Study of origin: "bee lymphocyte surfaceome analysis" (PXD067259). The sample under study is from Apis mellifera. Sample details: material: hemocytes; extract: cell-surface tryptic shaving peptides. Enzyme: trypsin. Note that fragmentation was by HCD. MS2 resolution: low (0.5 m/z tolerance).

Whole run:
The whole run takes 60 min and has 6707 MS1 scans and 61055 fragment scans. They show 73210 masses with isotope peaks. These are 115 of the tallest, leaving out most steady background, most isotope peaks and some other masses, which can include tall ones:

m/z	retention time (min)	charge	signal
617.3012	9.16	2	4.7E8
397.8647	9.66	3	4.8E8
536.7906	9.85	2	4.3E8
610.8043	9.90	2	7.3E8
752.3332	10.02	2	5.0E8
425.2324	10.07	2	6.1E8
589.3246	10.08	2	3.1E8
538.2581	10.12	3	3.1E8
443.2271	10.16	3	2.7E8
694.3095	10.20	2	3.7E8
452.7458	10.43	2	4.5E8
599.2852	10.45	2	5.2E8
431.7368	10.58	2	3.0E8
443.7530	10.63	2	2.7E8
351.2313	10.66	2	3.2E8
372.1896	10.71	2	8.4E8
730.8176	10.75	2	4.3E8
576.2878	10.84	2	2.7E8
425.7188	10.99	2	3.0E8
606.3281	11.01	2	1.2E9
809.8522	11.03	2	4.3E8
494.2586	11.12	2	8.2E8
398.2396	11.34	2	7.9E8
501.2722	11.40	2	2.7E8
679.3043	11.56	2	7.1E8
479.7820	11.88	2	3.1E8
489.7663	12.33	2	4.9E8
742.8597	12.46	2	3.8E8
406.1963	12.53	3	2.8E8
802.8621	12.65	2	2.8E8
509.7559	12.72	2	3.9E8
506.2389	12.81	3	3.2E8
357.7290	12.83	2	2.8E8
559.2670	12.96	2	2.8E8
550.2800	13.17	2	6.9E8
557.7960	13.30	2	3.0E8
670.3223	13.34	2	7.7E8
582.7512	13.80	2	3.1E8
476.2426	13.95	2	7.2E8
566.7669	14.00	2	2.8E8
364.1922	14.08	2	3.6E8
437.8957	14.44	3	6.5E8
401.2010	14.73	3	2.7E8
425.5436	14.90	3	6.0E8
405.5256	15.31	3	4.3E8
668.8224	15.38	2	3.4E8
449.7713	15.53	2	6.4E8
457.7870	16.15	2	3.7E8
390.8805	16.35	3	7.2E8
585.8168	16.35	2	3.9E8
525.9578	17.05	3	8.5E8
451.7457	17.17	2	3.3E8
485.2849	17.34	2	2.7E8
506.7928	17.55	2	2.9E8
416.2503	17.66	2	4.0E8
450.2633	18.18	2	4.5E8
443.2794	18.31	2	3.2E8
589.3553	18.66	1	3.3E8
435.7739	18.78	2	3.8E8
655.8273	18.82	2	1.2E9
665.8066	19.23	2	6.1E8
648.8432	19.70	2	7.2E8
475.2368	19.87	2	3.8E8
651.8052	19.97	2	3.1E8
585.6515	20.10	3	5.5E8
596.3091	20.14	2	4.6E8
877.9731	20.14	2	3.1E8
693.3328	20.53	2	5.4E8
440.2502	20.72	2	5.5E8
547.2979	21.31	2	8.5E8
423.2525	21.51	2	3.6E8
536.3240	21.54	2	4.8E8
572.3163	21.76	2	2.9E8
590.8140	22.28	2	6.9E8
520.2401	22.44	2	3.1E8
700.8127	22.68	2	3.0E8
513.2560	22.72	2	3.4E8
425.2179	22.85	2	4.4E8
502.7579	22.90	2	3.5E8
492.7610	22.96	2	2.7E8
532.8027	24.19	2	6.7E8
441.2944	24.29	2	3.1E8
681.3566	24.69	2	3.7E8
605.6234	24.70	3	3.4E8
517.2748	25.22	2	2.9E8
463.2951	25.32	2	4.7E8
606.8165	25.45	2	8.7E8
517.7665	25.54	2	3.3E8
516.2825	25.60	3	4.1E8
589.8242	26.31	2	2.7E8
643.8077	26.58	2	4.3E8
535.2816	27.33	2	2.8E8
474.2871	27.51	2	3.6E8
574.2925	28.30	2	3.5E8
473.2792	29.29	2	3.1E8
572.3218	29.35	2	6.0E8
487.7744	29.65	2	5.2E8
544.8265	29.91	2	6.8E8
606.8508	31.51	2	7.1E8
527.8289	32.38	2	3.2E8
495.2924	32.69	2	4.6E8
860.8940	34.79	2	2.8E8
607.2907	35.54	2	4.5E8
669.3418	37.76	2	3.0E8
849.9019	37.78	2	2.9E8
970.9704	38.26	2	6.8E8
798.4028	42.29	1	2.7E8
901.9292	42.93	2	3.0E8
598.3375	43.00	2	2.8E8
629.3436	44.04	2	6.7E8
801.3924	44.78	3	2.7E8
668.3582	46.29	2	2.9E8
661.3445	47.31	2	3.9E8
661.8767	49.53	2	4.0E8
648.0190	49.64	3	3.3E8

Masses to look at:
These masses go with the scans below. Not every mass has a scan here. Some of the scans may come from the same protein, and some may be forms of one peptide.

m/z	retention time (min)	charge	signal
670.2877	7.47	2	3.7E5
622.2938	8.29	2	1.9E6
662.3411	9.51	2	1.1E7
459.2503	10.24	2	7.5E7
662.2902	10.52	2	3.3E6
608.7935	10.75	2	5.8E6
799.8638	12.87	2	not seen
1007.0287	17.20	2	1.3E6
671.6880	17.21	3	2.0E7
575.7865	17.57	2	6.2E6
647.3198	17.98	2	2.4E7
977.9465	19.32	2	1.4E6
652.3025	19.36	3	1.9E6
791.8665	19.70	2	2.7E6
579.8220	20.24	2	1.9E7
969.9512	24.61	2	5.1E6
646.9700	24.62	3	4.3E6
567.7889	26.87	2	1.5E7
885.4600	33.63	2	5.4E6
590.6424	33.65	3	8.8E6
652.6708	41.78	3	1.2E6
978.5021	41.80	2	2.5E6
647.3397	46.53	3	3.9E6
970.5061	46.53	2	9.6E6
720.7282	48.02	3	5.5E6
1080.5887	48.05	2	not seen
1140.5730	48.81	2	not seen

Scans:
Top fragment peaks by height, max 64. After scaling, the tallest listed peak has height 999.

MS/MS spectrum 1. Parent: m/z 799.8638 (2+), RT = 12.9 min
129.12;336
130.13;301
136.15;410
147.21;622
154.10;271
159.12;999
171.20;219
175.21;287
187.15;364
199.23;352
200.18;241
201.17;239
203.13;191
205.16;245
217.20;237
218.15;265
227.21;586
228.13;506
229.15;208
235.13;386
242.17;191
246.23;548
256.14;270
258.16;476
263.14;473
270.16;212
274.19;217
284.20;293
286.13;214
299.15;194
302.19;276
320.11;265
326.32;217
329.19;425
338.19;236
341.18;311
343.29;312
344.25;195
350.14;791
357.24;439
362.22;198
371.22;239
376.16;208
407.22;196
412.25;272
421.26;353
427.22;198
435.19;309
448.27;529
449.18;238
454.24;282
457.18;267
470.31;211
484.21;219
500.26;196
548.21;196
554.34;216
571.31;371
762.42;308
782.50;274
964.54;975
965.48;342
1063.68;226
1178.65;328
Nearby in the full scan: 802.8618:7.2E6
Ion assignments:
ion	m/z
y1 +K	147.21
y4 +SDV	448.27
y7 +SQV	762.42
y9 +SD	964.54
y10 +V	1063.68
y11 +D	1178.65
b2 +SV	187.15
b3 +S	274.19
b4 +M(+15.99)	421.26
y1-H2O	129.12
b3-H2O	256.14
a2	159.12
y2 or a3	246.23
y9 M+1	965.48
First choice: SVSM(+15.99)DVSDSQVSDVK
Probability: 99%
Protein: Uncharacterized protein LOC725061 (LOC725061, A0A7M7LKI9)

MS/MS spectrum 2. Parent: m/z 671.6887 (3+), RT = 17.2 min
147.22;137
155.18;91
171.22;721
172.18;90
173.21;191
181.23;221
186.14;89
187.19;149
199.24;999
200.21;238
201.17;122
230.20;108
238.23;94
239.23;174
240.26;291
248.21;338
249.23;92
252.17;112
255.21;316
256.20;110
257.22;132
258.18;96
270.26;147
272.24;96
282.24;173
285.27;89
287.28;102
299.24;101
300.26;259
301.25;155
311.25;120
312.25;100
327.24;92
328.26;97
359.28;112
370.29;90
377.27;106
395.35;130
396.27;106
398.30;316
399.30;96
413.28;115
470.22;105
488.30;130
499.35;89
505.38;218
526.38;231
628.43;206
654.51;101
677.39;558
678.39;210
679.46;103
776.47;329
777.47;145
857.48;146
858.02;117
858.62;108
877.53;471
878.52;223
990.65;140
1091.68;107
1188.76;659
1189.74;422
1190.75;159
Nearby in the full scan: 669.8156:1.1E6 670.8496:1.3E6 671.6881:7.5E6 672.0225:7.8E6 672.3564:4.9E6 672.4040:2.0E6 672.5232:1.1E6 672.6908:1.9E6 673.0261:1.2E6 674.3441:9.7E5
Ion assignments:
ion	m/z
y1 +K	147.22
y2 +T	248.21
y3 +E	377.27
y4 +Q	505.38
y6 +GD	677.39
y7 +V	776.47
y8 +T	877.53
y9 +I	990.65
y10 +T	1091.68
y11 +P	1188.76
y16²⁺	857.48
b2 +TP	199.24
b3 +T	300.26
b8²⁺	413.28
y2-H2O	230.20
y3-H2O	359.28
y4-NH3	488.30
b2-H2O	181.23
b3-H2O	282.24
a2	171.22
a3	272.24
y6 M+1	678.39
y7 M+1	777.47
y8 M+1	878.52
y11 M+1	1189.74
First choice: TPTPTAQKPTITVGDQETK
Probability: 99%
Protein: Uncharacterized protein LOC725061 (LOC725061, A0A7M7LKI9)

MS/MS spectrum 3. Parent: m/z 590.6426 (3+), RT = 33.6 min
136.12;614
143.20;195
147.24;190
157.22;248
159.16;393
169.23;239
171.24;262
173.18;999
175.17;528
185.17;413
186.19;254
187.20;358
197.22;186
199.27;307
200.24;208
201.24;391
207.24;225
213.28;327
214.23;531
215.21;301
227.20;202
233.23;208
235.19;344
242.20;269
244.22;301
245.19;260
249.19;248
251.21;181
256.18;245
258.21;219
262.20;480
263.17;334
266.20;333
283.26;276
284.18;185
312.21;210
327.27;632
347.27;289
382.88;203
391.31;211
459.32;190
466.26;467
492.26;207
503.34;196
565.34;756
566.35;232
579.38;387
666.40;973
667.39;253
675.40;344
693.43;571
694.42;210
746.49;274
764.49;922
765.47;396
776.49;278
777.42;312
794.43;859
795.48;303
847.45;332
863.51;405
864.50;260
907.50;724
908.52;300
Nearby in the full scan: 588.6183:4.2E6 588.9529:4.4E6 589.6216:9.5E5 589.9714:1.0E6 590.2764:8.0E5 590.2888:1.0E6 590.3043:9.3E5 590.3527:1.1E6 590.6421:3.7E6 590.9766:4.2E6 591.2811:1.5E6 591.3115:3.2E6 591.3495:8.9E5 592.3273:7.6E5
Ion assignments:
ion	m/z
y1 +R	175.17
y2 +S	262.20
y3 +E	391.31
y4 +T	492.26
y5 +S	579.38
y6 +S	666.40
y7 +Q	794.43
y8 +L	907.50
b2 +HQ	266.20
b4 +SL	466.26
b5 +V	565.34
b5²⁺	283.26
b6 +Q	693.43
b6²⁺	347.27
b7 +A	764.49
b7²⁺	382.88
b8 +V	863.51
y1-H2O	157.22
y7-H2O	776.49
b2-NH3	249.19
b6-H2O	675.40
b5 M+1	566.35
y6 M+1	667.39
b6 M+1	694.42
b7 M+1	765.47
y7 M+1	795.48
b8 M+1	864.50
y8 M+1	908.52
First choice: HQSLVQAVLQSSTESR
Probability: 99%
Protein: Uncharacterized protein LOC725061 (LOC725061, A0A7M7LKI9)

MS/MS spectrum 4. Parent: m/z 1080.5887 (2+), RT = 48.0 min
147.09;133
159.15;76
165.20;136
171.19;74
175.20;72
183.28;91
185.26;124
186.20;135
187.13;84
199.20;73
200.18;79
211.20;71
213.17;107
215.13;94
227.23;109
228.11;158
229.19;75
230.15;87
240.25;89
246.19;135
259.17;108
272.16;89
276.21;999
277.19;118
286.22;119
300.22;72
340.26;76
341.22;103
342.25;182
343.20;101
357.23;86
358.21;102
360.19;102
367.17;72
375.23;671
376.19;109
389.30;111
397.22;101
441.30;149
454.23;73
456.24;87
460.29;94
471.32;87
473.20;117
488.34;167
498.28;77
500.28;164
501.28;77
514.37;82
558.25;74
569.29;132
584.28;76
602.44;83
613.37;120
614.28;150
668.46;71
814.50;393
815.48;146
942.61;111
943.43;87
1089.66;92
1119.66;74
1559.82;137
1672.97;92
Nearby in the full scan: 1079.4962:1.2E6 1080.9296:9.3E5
Ion assignments:
ion	m/z
y1 +K	147.09
y2 +V	246.19
y3 +N	360.19
y4 +I	473.20
y5 +E	602.44
y7 +PD	814.50
y8 +K	942.61
y9 +F	1089.66
y13	1559.82
y14 +L	1672.97
b2 +FQ	276.21
b3 +V	375.23
b4 +I	488.34
b7 +LDV	815.48
y2-H2O	228.11
y3-H2O	342.25
y4-NH3	456.24
b2-NH3	259.17
b3-H2O	357.23
b3-NH3	358.21
b4-NH3	471.32
a4	460.29
b3 M+1	376.19
First choice: FQVILDVQQFKPDEINVK
Probability: 99%
Protein: a variant or close relative of Uncharacterized protein LOC410087 (LOC410087, A0A7M7L0R4)

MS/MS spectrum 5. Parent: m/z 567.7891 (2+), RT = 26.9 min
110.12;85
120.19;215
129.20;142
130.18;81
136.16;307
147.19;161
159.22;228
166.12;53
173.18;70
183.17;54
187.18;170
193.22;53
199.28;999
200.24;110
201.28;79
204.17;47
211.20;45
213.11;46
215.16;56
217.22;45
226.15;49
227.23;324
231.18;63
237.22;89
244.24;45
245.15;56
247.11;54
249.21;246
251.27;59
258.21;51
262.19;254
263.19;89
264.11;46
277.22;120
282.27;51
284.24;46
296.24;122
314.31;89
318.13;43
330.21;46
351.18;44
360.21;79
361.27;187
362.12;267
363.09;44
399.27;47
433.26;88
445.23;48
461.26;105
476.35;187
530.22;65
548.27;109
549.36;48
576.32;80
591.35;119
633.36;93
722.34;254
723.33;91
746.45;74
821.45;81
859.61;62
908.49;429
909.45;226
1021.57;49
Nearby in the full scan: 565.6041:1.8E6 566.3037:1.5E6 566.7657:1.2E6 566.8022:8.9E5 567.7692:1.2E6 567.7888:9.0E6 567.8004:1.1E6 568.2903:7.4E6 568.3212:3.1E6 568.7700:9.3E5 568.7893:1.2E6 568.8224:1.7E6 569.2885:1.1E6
Ion assignments:
ion	m/z
y1 +K	147.19
y2 +D	262.19
y3 +V	361.27
y4 +D	476.35
y5 +D	591.35
y6 +M	722.34
y7 +V	821.45
y8 +S	908.49
y9 +L	1021.57
b2 +LL	227.23
b3 +S	314.31
y1-H2O	129.20
y2-H2O	244.24
y2-NH3	245.15
b3-H2O	296.24
a2	199.28
a7	746.45
y6 M+1	723.33
y8 M+1	909.45
First choice: LLSVMDDVDK
Probability: 99%
Protein: Activated RNA polymerase II transcriptional coactivator p15 (552213, A0A7M7R8P8)

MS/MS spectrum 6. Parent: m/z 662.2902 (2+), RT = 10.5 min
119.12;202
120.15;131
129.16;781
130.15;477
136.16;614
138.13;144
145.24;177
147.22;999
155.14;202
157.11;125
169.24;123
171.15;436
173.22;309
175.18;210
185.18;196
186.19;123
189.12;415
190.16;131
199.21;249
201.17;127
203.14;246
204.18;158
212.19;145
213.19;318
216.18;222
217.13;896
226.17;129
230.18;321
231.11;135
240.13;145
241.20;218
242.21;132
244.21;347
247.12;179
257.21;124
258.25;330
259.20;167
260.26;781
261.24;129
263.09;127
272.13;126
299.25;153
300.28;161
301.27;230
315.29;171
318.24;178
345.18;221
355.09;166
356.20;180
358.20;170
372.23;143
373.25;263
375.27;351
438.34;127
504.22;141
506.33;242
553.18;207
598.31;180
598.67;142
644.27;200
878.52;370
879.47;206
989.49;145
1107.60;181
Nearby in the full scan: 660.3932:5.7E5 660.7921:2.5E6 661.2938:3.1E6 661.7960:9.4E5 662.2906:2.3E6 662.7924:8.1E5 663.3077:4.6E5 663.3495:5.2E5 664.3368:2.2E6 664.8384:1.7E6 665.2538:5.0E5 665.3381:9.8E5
Ion assignments:
ion	m/z
y1 +K	147.22
y2 +I	260.26
y3 +D	375.27
y4 +M	506.33
y7 +DQE	878.52
y9 +TQ	1107.60
b2 +TD	217.13
y1-H2O	129.16
y8-NH3	989.49
b2-H2O	199.21
a2	189.12
b3 or y5²⁺	318.24
y7 M+1	879.47
First choice: TDTQDQEMDIK
Probability: 99%
Protein: Uncharacterized protein LOC725061 (LOC725061, A0A7M7LKI9)

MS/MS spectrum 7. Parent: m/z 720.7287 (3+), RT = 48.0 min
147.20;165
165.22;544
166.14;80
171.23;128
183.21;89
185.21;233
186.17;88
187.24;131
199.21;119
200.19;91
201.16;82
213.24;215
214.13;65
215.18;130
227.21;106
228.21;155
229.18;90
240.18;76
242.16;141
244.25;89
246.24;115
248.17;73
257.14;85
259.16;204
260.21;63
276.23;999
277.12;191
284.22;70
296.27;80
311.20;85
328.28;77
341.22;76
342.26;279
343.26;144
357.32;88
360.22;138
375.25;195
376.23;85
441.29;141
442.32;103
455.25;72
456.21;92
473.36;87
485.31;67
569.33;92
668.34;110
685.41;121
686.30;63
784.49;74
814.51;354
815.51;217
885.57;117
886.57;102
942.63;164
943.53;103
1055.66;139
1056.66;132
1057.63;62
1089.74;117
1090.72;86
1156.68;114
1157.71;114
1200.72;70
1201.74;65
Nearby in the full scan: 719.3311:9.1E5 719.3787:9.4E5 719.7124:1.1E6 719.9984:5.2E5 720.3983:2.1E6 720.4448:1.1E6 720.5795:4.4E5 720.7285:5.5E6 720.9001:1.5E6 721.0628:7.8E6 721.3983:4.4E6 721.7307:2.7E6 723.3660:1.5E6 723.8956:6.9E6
Same neutral mass as scan 4, in a different charge state and at about the same time. Recurring here: that scan's b3, y1, y2, y3, y4, y7, y8 and y9.
Ion assignments:
ion	m/z
y1 +K	147.20
y2 +V	246.24
y3 +N	360.22
y4 +I	473.36
y7 +PDE	814.51
y8 +K	942.63
y9 +F	1089.74
b2 +FQ	276.23
b3 +V	375.25
y2-H2O	228.21
y3-H2O	342.26
b2-NH3	259.16
b3-H2O	357.32
a2	248.17
y9 M+1	1090.72
First choice: FQVILDVQQFKPDEINVK
Probability: 99%
Protein: a variant or close relative of Uncharacterized protein LOC410087 (LOC410087, A0A7M7L0R4)

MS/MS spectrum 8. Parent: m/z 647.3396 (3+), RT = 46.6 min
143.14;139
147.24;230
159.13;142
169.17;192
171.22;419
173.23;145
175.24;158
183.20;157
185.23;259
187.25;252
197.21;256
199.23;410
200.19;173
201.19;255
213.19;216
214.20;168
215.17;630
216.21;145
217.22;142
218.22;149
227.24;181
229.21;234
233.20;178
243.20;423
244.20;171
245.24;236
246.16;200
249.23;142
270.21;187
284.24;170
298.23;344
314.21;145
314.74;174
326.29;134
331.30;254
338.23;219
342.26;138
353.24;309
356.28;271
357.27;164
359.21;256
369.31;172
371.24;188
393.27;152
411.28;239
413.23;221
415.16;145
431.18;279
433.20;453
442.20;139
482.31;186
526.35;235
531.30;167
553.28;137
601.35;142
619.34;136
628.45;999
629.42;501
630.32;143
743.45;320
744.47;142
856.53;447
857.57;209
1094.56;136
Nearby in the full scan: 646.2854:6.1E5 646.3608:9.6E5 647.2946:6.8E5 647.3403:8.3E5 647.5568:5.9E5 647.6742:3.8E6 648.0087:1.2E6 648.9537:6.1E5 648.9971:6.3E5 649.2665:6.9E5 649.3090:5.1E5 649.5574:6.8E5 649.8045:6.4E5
Ion assignments:
ion	m/z
y1 +K	147.24
y2 +A	218.22
y3 +L	331.30
y5 +AE	531.30
y6 +P	628.45
y6²⁺	314.74
y7 +D	743.45
y8 +I	856.53
b2 +EI	243.20
b3 +I	356.28
b5 +MN	601.35
y2-NH3	201.19
b3-H2O	338.23
a2	215.17
y6 M+1	629.42
y7 M+1	744.47
y8 M+1	857.57
First choice: EIIMNPDGTIIDPAELAK
Probability: 99%
Protein: Uncharacterized protein LOC725061 (LOC725061, A0A7M7LKI9)

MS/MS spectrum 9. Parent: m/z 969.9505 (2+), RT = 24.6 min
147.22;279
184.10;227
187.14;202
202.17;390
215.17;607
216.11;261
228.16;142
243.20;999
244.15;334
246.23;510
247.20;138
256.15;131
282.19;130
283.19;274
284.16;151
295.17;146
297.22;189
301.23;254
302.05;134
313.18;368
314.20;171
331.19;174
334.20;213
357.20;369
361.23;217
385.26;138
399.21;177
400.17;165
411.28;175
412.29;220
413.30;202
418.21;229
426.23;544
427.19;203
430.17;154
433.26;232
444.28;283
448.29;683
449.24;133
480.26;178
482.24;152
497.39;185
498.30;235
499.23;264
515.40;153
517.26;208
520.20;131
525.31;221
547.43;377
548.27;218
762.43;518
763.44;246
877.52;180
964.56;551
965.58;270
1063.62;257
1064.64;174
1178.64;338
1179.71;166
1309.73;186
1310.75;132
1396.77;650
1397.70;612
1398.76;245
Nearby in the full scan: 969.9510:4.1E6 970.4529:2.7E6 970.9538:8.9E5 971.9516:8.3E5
Compared with scan 1, the neutral mass is about 340.17 Da heavier. The peaks in common include that scan's y1, y4, y7, y9, y10 and y11.
Ion assignments:
ion	m/z
y1 +K	147.22
y2 +V	246.23
y3 +D	361.23
y4 +S	448.29
y5 +V	547.43
y7 +SQ	762.43
y8 +D	877.52
y9 +S	964.56
y10 +V	1063.62
y11 +D	1178.64
y12 +M	1309.73
y13 +S	1396.77
b2 +LE	243.20
b3 +N	357.20
b4 +S	444.28
y2-H2O	228.16
b4-H2O	426.23
b5-H2O	525.31
a2	215.17
a5	515.40
y4 M+1	449.24
y7 M+1	763.44
y9 M+1	965.58
y10 M+1	1064.64
y11 M+1	1179.71
y12 M+1	1310.75
y13 M+1	1397.70
First choice: LENSVSMDVSDSQVSDVK
Probability: 99%
Protein: Uncharacterized protein LOC725061 (LOC725061, A0A7M7LKI9)

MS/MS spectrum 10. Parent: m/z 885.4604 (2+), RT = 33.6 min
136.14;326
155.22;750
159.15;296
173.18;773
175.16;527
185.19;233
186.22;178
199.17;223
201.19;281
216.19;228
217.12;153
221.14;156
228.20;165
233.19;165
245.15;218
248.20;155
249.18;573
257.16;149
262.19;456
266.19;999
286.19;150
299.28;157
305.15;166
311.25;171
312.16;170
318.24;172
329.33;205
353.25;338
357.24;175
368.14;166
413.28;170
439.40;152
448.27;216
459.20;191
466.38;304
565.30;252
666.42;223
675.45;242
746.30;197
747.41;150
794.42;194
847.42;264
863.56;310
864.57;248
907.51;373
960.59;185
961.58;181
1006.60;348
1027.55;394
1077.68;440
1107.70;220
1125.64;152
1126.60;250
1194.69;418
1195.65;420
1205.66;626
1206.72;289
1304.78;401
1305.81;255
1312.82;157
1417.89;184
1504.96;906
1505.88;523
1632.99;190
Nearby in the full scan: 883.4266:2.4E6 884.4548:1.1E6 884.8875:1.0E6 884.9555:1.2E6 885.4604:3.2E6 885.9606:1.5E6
Same neutral mass as scan 3, in a different charge state and at about the same time. Shared peaks include scan 3's b4, b5, b8, y1, y2, y6, y7 and y8.
Ion assignments:
ion	m/z
y1 +R	175.16
y2 +S	262.19
y6	666.42
y7 +Q	794.42
y8 +L	907.51
y9 +V	1006.60
y10 +A	1077.68
y11 +Q	1205.66
y12 +V	1304.78
y13 +L	1417.89
y14 +S	1504.96
y15 +Q	1632.99
b2 +HQ	266.19
b3 +S	353.25
b4 +L	466.38
b5 +V	565.30
b8 +QAV	863.56
y2-NH3	245.15
b2-H2O	248.20
b2-NH3	249.18
b4-H2O	448.27
b6-H2O	675.45
y11 M+1	1206.72
y12 M+1	1305.81
y14 M+1	1505.88
First choice: HQSLVQAVLQSSTESR
Probability: 99%
Protein: Uncharacterized protein LOC725061 (LOC725061, A0A7M7LKI9)

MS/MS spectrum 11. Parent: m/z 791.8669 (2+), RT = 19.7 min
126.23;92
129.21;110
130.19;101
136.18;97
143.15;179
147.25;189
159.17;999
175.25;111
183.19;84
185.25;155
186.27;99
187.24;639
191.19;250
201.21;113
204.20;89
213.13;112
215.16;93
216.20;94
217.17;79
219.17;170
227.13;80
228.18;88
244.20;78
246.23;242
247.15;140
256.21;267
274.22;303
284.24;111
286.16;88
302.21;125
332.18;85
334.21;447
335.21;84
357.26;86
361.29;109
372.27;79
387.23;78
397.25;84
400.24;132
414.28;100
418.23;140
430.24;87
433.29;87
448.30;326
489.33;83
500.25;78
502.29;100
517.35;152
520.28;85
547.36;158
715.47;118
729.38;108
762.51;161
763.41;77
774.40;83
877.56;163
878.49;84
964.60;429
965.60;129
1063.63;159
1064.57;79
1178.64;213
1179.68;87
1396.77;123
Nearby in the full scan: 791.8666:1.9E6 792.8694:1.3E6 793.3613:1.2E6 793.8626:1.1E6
Against scan 1, the neutral mass is about 15.99 Da lighter. The peaks in common include scan 1's b2, b3, y1, y4, y7, y9, y10 and y11.
Ion assignments:
ion	m/z
y1 +K	147.25
y3 +DV	361.29
y4 +S	448.30
y5 +V	547.36
y7 +SQ	762.51
y8 +D	877.56
y9 +S	964.60
y10 +V	1063.63
y11 +D	1178.64
y13 +SM	1396.77
b2 +SV	187.24
b3 +S	274.22
b5 +MD	520.28
y1-H2O	129.21
y2-H2O	228.18
b3-H2O	256.21
b4-H2O	387.23
b5-H2O	502.29
a2	159.17
y2 or a3	246.23
y4-H2O or y8-H2O²⁺	430.24
y7 M+1	763.41
y8 M+1	878.49
y9 M+1	965.60
y10 M+1	1064.57
y11 M+1	1179.68
First choice: SVSMDVSDSQVSDVK
Probability: 99%
Protein: Uncharacterized protein LOC725061 (LOC725061, A0A7M7LKI9)

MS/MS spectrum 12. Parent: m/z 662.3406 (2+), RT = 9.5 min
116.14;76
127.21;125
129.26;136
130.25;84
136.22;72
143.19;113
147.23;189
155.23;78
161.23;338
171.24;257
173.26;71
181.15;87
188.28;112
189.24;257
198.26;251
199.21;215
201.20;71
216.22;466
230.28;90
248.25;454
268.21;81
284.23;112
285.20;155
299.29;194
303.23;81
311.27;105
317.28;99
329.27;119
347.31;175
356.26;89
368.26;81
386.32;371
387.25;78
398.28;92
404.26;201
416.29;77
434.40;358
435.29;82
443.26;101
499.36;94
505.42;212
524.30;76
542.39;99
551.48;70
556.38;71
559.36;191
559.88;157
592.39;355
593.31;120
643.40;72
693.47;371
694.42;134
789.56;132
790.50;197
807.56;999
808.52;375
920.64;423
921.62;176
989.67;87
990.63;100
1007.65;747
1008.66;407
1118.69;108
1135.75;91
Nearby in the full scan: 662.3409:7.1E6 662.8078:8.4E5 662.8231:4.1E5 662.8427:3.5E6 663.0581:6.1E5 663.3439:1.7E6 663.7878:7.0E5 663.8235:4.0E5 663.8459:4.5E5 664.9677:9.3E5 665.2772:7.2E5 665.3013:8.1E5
Ion assignments:
ion	m/z
y1 +K	147.23
y2 +T	248.25
y3 +V	347.31
y4 +S	434.40
y5 +A	505.42
y6 +S	592.39
y7 +T	693.47
y8 +N	807.56
y9 +I	920.64
y10 +S	1007.65
y11 +Q	1135.75
b2 +TS	189.24
b3 +Q	317.28
b4 +S	404.26
y1-H2O	129.26
y2-H2O	230.28
y4-H2O	416.29
y8-H2O	789.56
y8-NH3	790.50
y10-H2O	989.67
y10-NH3	990.63
y11-NH3	1118.69
b2-H2O	171.24
b3-H2O	299.29
b4-H2O	386.32
b5-H2O	499.36
a2	161.23
y4 M+1	435.29
y6 M+1	593.31
y7 M+1	694.42
y8 M+1	808.52
y9 M+1	921.62
y10 M+1	1008.66
First choice: TSQSINTSASVTK
Probability: 99%
Protein: Uncharacterized protein LOC725061 (LOC725061, A0A7M7LKI9)

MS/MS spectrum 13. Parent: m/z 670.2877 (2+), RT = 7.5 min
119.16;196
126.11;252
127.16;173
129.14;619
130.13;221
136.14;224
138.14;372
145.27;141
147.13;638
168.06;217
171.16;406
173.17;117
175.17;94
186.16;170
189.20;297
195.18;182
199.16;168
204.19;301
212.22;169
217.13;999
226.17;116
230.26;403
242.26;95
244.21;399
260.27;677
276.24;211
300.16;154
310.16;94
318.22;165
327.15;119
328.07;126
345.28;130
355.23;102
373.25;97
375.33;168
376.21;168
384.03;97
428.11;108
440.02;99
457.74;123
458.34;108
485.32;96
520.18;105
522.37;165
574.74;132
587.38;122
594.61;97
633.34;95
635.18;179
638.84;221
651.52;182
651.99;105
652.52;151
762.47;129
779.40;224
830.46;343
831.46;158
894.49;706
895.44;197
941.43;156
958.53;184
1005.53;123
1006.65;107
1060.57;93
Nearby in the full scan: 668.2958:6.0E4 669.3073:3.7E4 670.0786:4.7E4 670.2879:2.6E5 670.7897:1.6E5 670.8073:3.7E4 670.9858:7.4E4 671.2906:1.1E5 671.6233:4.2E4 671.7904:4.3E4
Relative to scan 6, this peptide measures about 15.99 Da heavier. Shared peaks include that scan's b2, y1, y2 and y3. Shifted by that mass: that scan's y4 to 522.37, y7 to 894.49.
Ion assignments:
ion	m/z
y1 +K	147.13
y2 +I	260.27
y3 +D	375.33
y4 +M(+15.99)	522.37
y6 +QE	779.40
y7 +D	894.49
b2 +TD	217.13
b3 +T	318.22
y1-H2O	129.14
y2-H2O	242.26
y5-H2O	633.34
b2-H2O	199.16
b3-H2O	300.16
a2	189.20
y7 M+1	895.44
First choice: TDTQDQEM(+15.99)DIK
Probability: 99%
Protein: Uncharacterized protein LOC725061 (LOC725061, A0A7M7LKI9)

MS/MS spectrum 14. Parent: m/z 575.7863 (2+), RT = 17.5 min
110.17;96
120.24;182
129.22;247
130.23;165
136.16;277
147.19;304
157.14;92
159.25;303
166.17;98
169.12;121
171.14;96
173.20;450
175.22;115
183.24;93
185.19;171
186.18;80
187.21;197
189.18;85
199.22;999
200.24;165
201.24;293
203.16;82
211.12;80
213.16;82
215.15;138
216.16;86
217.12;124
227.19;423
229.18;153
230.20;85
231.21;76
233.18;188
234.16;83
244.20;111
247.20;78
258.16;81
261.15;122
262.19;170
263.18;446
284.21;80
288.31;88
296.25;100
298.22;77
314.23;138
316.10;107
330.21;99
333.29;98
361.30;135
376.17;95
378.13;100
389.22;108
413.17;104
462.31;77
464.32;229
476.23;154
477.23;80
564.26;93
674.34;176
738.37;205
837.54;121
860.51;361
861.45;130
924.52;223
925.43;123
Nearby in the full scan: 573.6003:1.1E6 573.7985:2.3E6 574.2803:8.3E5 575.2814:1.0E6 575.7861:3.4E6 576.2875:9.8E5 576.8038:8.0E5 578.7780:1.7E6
Compared with scan 5, this peptide measures about 15.99 Da heavier. Shared peaks include that scan's b2, b3, y1, y2, y3 and y4. Shifted by that mass: that scan's y6 to 738.37, y7 to 837.54, y8 to 924.52.
Ion assignments:
ion	m/z
y1 +K	147.19
y2 +D	262.19
y3 +V	361.30
y4 +D	476.23
y6 +M(+15.99)D	738.37
y7 +V	837.54
y8 +S	924.52
b2 +LL	227.19
b3 +S	314.23
y2-H2O	244.20
b3-H2O	296.25
a2	199.22
y8 M+1	925.43
First choice: LLSVM(+15.99)DDVDK
Probability: 99%
Protein: Activated RNA polymerase II transcriptional coactivator p15 (552213, A0A7M7R8P8)

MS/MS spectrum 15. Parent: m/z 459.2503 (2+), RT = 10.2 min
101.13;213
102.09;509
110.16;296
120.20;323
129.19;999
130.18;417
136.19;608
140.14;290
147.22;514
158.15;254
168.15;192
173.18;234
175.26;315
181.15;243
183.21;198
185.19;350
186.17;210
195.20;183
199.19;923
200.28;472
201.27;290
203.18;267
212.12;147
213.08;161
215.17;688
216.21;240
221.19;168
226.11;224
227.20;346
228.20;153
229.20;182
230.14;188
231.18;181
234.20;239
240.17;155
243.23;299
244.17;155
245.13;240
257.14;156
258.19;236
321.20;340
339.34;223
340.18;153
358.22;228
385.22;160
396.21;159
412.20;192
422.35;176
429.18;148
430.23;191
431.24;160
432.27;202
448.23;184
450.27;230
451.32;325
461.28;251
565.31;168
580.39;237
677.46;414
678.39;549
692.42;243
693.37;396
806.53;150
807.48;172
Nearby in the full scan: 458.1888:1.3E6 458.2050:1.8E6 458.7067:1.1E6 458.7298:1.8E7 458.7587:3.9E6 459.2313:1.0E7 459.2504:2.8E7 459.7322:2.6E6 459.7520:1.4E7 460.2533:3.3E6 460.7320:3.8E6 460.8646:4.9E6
Ion assignments:
ion	m/z
y1 +K	147.22
y2 +S	234.20
y4 +PT	432.27
b2 +TL	215.17
y1-H2O	129.19
b6-H2O	565.31
prec-H2O²⁺	450.27
First choice: TLSPSPTSK
Probability: 30%
Lower-ranked matches: KEIDPTSK (20%)
The evidence is split between these peptides.

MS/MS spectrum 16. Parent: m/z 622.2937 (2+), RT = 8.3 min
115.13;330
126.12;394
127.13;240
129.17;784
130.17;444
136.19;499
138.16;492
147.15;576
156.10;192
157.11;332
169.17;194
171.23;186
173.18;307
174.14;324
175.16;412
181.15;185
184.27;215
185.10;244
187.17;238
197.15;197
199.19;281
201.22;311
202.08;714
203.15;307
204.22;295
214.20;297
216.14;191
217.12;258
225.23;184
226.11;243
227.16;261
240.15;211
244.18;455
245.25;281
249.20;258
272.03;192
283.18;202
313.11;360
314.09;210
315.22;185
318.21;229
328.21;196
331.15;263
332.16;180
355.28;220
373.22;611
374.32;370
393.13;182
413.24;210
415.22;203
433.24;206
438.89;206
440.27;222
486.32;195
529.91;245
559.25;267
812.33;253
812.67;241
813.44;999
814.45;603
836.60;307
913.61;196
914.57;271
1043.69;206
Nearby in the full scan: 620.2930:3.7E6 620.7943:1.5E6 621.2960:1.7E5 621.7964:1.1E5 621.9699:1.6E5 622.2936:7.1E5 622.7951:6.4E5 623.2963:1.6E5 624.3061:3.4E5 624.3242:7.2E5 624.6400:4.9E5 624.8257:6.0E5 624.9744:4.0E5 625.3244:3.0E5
Ion assignments: -
First choice: unidentified

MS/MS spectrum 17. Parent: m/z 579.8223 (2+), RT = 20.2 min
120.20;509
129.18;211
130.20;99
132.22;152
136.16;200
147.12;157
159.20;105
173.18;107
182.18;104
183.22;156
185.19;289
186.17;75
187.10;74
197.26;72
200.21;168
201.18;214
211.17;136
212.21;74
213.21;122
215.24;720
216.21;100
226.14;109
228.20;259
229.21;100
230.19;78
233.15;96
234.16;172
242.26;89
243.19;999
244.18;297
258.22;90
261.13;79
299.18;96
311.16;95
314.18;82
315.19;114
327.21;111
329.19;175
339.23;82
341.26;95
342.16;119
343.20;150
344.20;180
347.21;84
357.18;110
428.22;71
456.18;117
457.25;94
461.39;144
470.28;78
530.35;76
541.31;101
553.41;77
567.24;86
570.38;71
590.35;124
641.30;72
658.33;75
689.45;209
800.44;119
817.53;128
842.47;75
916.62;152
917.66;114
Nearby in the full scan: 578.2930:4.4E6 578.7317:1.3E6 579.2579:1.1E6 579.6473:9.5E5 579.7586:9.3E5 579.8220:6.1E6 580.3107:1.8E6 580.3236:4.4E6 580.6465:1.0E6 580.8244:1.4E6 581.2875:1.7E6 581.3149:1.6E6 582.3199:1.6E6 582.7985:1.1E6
Ion assignments:
ion	m/z
y1 +K	147.12
y2 +S	234.16
y3 +I	347.21
y4 +N	461.39
y5 +E	590.35
y6 +V	689.45
y7 +Q	817.53
y8 +V	916.62
b2 +IE	243.19
b3 +V	342.16
b4 +Q	470.28
y1-H2O	129.18
y7-NH3	800.44
a2	215.24
a3	314.18
y8 M+1	917.66
First choice: IEVQVENISK
Probability: 99%
Protein: Uncharacterized protein LOC725061 (LOC725061, A0A7M7LKI9)

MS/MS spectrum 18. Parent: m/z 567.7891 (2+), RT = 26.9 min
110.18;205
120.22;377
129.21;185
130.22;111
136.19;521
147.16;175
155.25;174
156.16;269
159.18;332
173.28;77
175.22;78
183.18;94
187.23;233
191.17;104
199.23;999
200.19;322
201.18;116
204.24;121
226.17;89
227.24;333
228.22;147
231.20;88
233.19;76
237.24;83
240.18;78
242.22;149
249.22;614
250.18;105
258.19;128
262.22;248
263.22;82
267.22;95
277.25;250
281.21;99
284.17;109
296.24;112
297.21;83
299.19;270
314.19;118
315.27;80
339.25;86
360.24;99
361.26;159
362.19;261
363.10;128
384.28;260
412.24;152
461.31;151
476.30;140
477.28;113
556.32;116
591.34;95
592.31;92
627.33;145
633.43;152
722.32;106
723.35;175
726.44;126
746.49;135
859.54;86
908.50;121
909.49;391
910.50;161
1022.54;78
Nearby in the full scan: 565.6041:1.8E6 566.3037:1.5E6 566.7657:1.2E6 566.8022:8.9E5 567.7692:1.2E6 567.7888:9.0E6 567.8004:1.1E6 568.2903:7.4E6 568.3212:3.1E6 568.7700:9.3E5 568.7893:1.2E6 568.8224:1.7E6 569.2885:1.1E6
The same precursor as scan 5 and at about the same time. Recurring here: scan 5's b3, y1, y2, y3, y4, y5, y6 and y8.
Ion assignments:
ion	m/z
y1 +K	147.16
y2 +D	262.22
y3 +V	361.26
y4 +D	476.30
y5 +D	591.34
y6 +M	722.32
y8 +SV	908.50
b2 +LL	227.24
b3 +S	314.19
y1-H2O	129.21
a2	199.23
b3-H2O or y5²⁺	296.24
First choice: LLSVMDDVDK
Probability: 99%
Protein: Activated RNA polymerase II transcriptional coactivator p15 (552213, A0A7M7R8P8)

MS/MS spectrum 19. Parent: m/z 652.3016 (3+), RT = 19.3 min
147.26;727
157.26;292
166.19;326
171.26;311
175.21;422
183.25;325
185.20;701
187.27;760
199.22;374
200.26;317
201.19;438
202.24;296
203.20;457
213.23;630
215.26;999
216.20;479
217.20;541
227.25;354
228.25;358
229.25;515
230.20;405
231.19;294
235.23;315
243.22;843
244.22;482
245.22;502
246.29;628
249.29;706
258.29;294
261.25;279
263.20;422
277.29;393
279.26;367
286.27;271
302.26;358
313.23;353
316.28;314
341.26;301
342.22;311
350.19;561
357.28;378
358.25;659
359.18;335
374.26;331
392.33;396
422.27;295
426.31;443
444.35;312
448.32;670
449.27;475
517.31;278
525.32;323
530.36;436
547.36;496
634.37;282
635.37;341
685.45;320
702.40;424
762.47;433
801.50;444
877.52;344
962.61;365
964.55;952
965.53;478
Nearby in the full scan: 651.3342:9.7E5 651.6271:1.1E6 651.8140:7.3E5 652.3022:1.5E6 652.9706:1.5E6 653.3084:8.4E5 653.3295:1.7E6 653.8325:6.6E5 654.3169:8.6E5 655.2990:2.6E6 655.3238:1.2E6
Relative to scan 9, the neutral mass is about 16.00 Da heavier. Shared peaks include that scan's b4, y1, y2, y4, y5, y7, y8 and y9.
Ion assignments:
ion	m/z
y1 +K	147.26
y2 +V	246.29
y4 +SD	448.32
y5 +V	547.36
y7 +SQ	762.47
y8 +D	877.52
y9 +S	964.55
b2 +LE	243.22
b3 +N	357.28
b4 +S	444.35
y2-H2O	228.25
a2	215.26
y9 M+1	965.53
First choice: LENSVSM(+15.99)DVSDSQVSDVK
Probability: 99%
Protein: Uncharacterized protein LOC725061 (LOC725061, A0A7M7LKI9)

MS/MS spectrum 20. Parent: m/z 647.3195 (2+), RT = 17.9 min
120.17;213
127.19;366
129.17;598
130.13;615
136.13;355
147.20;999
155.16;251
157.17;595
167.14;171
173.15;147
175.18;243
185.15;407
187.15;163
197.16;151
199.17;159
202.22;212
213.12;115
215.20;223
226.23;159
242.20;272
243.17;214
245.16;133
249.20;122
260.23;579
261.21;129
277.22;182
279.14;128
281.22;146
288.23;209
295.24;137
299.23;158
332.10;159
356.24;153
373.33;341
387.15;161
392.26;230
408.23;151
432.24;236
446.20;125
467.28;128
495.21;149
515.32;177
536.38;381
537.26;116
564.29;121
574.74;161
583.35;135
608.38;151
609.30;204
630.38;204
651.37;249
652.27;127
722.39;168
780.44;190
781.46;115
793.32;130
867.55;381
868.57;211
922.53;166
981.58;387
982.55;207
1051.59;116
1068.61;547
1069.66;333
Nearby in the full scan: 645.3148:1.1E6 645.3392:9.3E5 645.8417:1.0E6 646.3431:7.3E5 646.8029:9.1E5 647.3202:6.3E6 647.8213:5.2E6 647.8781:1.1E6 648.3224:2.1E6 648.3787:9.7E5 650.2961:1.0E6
Ion assignments:
ion	m/z
y1 +K	147.20
y2 +I	260.23
y3 +L	373.33
y4 +Y	536.38
y5 +N(+0.98)	651.37
y6 +E	780.44
y7 +S	867.55
y8 +N	981.58
y9 +S	1068.61
y10²⁺ +P	583.35
b2 +AG	129.17
b3 +P	226.23
y1-NH3	130.13
y2-H2O	242.20
y9-NH3	1051.59
b4-H2O	295.24
imm(Y)	136.13
y4 M+1	537.26
y5 M+1	652.27
y6 M+1	781.46
y7 M+1	868.57
y8 M+1	982.55
y9 M+1	1069.66
First choice: AGPSNSEN(+0.98)YLIK
Probability: 98%
Protein: Uncharacterized protein LOC725061 (LOC725061, A0A7M7LKI9)

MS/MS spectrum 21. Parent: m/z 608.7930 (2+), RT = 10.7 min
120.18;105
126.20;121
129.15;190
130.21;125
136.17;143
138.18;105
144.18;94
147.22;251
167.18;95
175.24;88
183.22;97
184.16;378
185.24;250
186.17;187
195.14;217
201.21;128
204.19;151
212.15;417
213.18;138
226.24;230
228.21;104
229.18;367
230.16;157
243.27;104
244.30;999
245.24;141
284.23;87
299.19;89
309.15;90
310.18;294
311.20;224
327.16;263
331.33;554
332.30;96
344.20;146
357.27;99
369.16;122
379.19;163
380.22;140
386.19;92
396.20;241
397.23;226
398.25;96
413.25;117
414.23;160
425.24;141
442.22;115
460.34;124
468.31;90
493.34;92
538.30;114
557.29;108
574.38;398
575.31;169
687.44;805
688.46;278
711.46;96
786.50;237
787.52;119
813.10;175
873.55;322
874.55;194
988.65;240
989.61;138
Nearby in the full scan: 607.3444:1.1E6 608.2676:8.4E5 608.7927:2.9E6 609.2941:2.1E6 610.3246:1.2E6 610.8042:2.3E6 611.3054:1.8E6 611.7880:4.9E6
Ion assignments:
ion	m/z
y1 +K	147.22
y2 +P	244.30
y3 +S	331.33
y4 +E	460.34
y5 +N	574.38
y6 +L	687.44
y7 +V	786.50
y8 +S	873.55
y9 +D	988.65
b2 +NN	229.18
b3 +D	344.20
y1-H2O	129.15
y2-H2O	226.24
b2-NH3	212.15
b3-NH3	327.16
b4-H2O	413.25
b4-NH3	414.23
a2	201.21
y5 M+1	575.31
y6 M+1	688.46
y7 M+1	787.52
y8 M+1	874.55
y9 M+1	989.61
First choice: NNDSVLNESPK
Probability: 99%
Protein: Uncharacterized protein LOC725061 (LOC725061, A0A7M7LKI9)

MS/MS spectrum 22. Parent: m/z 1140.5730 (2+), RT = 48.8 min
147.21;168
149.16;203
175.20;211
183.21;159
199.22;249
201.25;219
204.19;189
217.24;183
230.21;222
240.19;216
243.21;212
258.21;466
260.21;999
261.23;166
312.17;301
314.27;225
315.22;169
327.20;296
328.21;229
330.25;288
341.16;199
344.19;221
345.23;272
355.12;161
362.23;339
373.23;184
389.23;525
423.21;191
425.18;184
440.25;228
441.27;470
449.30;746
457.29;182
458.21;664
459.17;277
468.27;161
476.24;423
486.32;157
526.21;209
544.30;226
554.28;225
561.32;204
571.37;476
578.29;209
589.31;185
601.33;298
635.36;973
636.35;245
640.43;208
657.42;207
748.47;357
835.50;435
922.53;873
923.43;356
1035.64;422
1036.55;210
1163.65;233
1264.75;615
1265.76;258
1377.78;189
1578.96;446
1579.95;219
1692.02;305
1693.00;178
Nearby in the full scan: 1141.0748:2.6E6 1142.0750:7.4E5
Ion assignments:
ion	m/z
y1 +K	147.21
y3 +SQ	362.23
y4 +S	449.30
y5 +E	578.29
y6 +G	635.36
y7 +L	748.47
y8 +S	835.50
y9 +S	922.53
y10 +I	1035.64
y11 +Q	1163.65
y12 +T	1264.75
y13 +L	1377.78
y15 +SN	1578.96
y16 +L	1692.02
b2 +MQ	260.21
b3 +E	389.23
b4 +S	476.24
b5 +I	589.31
y2-NH3	258.21
y3-H2O	344.19
y3-NH3	345.23
b2-NH3	243.21
b4-H2O	458.21
b5-H2O	571.37
a5 or y5-NH3	561.32
y6 M+1	636.35
y9 M+1	923.43
y10 M+1	1036.55
y12 M+1	1265.76
y15 M+1	1579.95
y16 M+1	1693.00
First choice: MQESILSNLTQISSLGESSQK
Probability: 99%
Protein: Uncharacterized protein LOC725061 (LOC725061, A0A7M7LKI9)

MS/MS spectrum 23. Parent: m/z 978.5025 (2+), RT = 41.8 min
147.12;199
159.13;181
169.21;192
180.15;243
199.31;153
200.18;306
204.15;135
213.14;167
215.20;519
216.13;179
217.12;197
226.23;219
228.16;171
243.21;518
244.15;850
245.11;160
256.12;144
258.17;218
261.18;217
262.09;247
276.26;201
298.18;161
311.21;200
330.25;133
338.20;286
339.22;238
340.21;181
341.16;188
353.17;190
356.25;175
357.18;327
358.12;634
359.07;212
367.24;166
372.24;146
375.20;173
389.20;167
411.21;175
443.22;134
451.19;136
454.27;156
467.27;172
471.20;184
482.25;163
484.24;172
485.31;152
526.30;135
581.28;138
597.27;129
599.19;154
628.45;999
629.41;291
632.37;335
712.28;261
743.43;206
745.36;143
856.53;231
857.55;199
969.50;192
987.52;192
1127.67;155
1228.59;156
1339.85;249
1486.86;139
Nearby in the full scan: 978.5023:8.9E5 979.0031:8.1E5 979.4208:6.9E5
Relative to scan 8, this peptide measures about 15.99 Da heavier. The peaks in common include that scan's b2, b3, y1, y6, y7 and y8.
Ion assignments:
ion	m/z
y1 +K	147.12
y6	628.45
y7 +D	743.43
y8 +I	856.53
y11 +GTI	1127.67
y13 +PD	1339.85
b2 +EI	243.21
b3 +I	356.25
b9	987.52
y2-H2O	200.18
b3-H2O	338.20
a2	215.20
y6 M+1	629.41
First choice: EIIM(+15.99)NPDGTIIDPAELAK
Probability: 99%
Protein: Uncharacterized protein LOC725061 (LOC725061, A0A7M7LKI9)

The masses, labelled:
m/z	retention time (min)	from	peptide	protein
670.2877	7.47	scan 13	TDTQDQEM(+15.99)DIK	Uncharacterized protein LOC725061 (A0A7M7LKI9)
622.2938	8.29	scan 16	no label	-
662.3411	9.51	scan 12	TSQSINTSASVTK	Uncharacterized protein LOC725061 (A0A7M7LKI9)
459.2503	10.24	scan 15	TLSPSPTSK (only a guess)	-
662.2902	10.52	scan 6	TDTQDQEMDIK	Uncharacterized protein LOC725061 (A0A7M7LKI9)
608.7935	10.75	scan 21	NNDSVLNESPK	Uncharacterized protein LOC725061 (A0A7M7LKI9)
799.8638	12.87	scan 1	SVSM(+15.99)DVSDSQVSDVK	Uncharacterized protein LOC725061 (A0A7M7LKI9)
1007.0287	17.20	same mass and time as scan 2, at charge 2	TPTPTAQKPTITVGDQETK	Uncharacterized protein LOC725061 (A0A7M7LKI9)
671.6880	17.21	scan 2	TPTPTAQKPTITVGDQETK	Uncharacterized protein LOC725061 (A0A7M7LKI9)
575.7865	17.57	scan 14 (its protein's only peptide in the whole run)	LLSVM(+15.99)DDVDK	Activated RNA polymerase II transcriptional coactivator p15 (A0A7M7R8P8) (rests on one peptide)
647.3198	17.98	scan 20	AGPSNSEN(+0.98)YLIK	Uncharacterized protein LOC725061 (A0A7M7LKI9)
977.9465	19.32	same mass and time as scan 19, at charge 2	LENSVSM(+15.99)DVSDSQVSDVK	Uncharacterized protein LOC725061 (A0A7M7LKI9)
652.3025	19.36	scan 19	LENSVSM(+15.99)DVSDSQVSDVK	Uncharacterized protein LOC725061 (A0A7M7LKI9)
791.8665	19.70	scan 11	SVSMDVSDSQVSDVK	Uncharacterized protein LOC725061 (A0A7M7LKI9)
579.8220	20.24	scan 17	IEVQVENISK	Uncharacterized protein LOC725061 (A0A7M7LKI9)
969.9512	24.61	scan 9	LENSVSMDVSDSQVSDVK	Uncharacterized protein LOC725061 (A0A7M7LKI9)
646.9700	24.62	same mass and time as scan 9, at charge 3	LENSVSMDVSDSQVSDVK	Uncharacterized protein LOC725061 (A0A7M7LKI9)
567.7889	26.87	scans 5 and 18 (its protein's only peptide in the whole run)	LLSVMDDVDK	Activated RNA polymerase II transcriptional coactivator p15 (A0A7M7R8P8) (rests on one peptide)
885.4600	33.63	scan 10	HQSLVQAVLQSSTESR	Uncharacterized protein LOC725061 (A0A7M7LKI9)
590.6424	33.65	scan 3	HQSLVQAVLQSSTESR	Uncharacterized protein LOC725061 (A0A7M7LKI9)
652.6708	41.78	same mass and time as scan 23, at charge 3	EIIM(+15.99)NPDGTIIDPAELAK	Uncharacterized protein LOC725061 (A0A7M7LKI9)
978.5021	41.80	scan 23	EIIM(+15.99)NPDGTIIDPAELAK	Uncharacterized protein LOC725061 (A0A7M7LKI9)
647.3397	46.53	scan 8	EIIMNPDGTIIDPAELAK	Uncharacterized protein LOC725061 (A0A7M7LKI9)
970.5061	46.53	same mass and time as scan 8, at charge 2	EIIMNPDGTIIDPAELAK	Uncharacterized protein LOC725061 (A0A7M7LKI9)
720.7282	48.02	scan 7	FQVILDVQQFKPDEINVK	a variant or close relative of Uncharacterized protein LOC410087 (A0A7M7L0R4)
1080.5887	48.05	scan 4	FQVILDVQQFKPDEINVK	a variant or close relative of Uncharacterized protein LOC410087 (A0A7M7L0R4)
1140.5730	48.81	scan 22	MQESILSNLTQISSLGESSQK	Uncharacterized protein LOC725061 (A0A7M7LKI9)

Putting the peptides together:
- Scans 1, 2, 3, 6, 8, 9, 10, 11, 12, 13, 17, 19, 20, 21, 22 and 23: 11 peptides of Uncharacterized protein LOC725061 (LOC725061, A0A7M7LKI9). These scans cover residues 751-768, 787-802, 809-819, 824-855, 974-983, 1064-1084, 1092-1103 and 1109-1137 of its 1217 residues.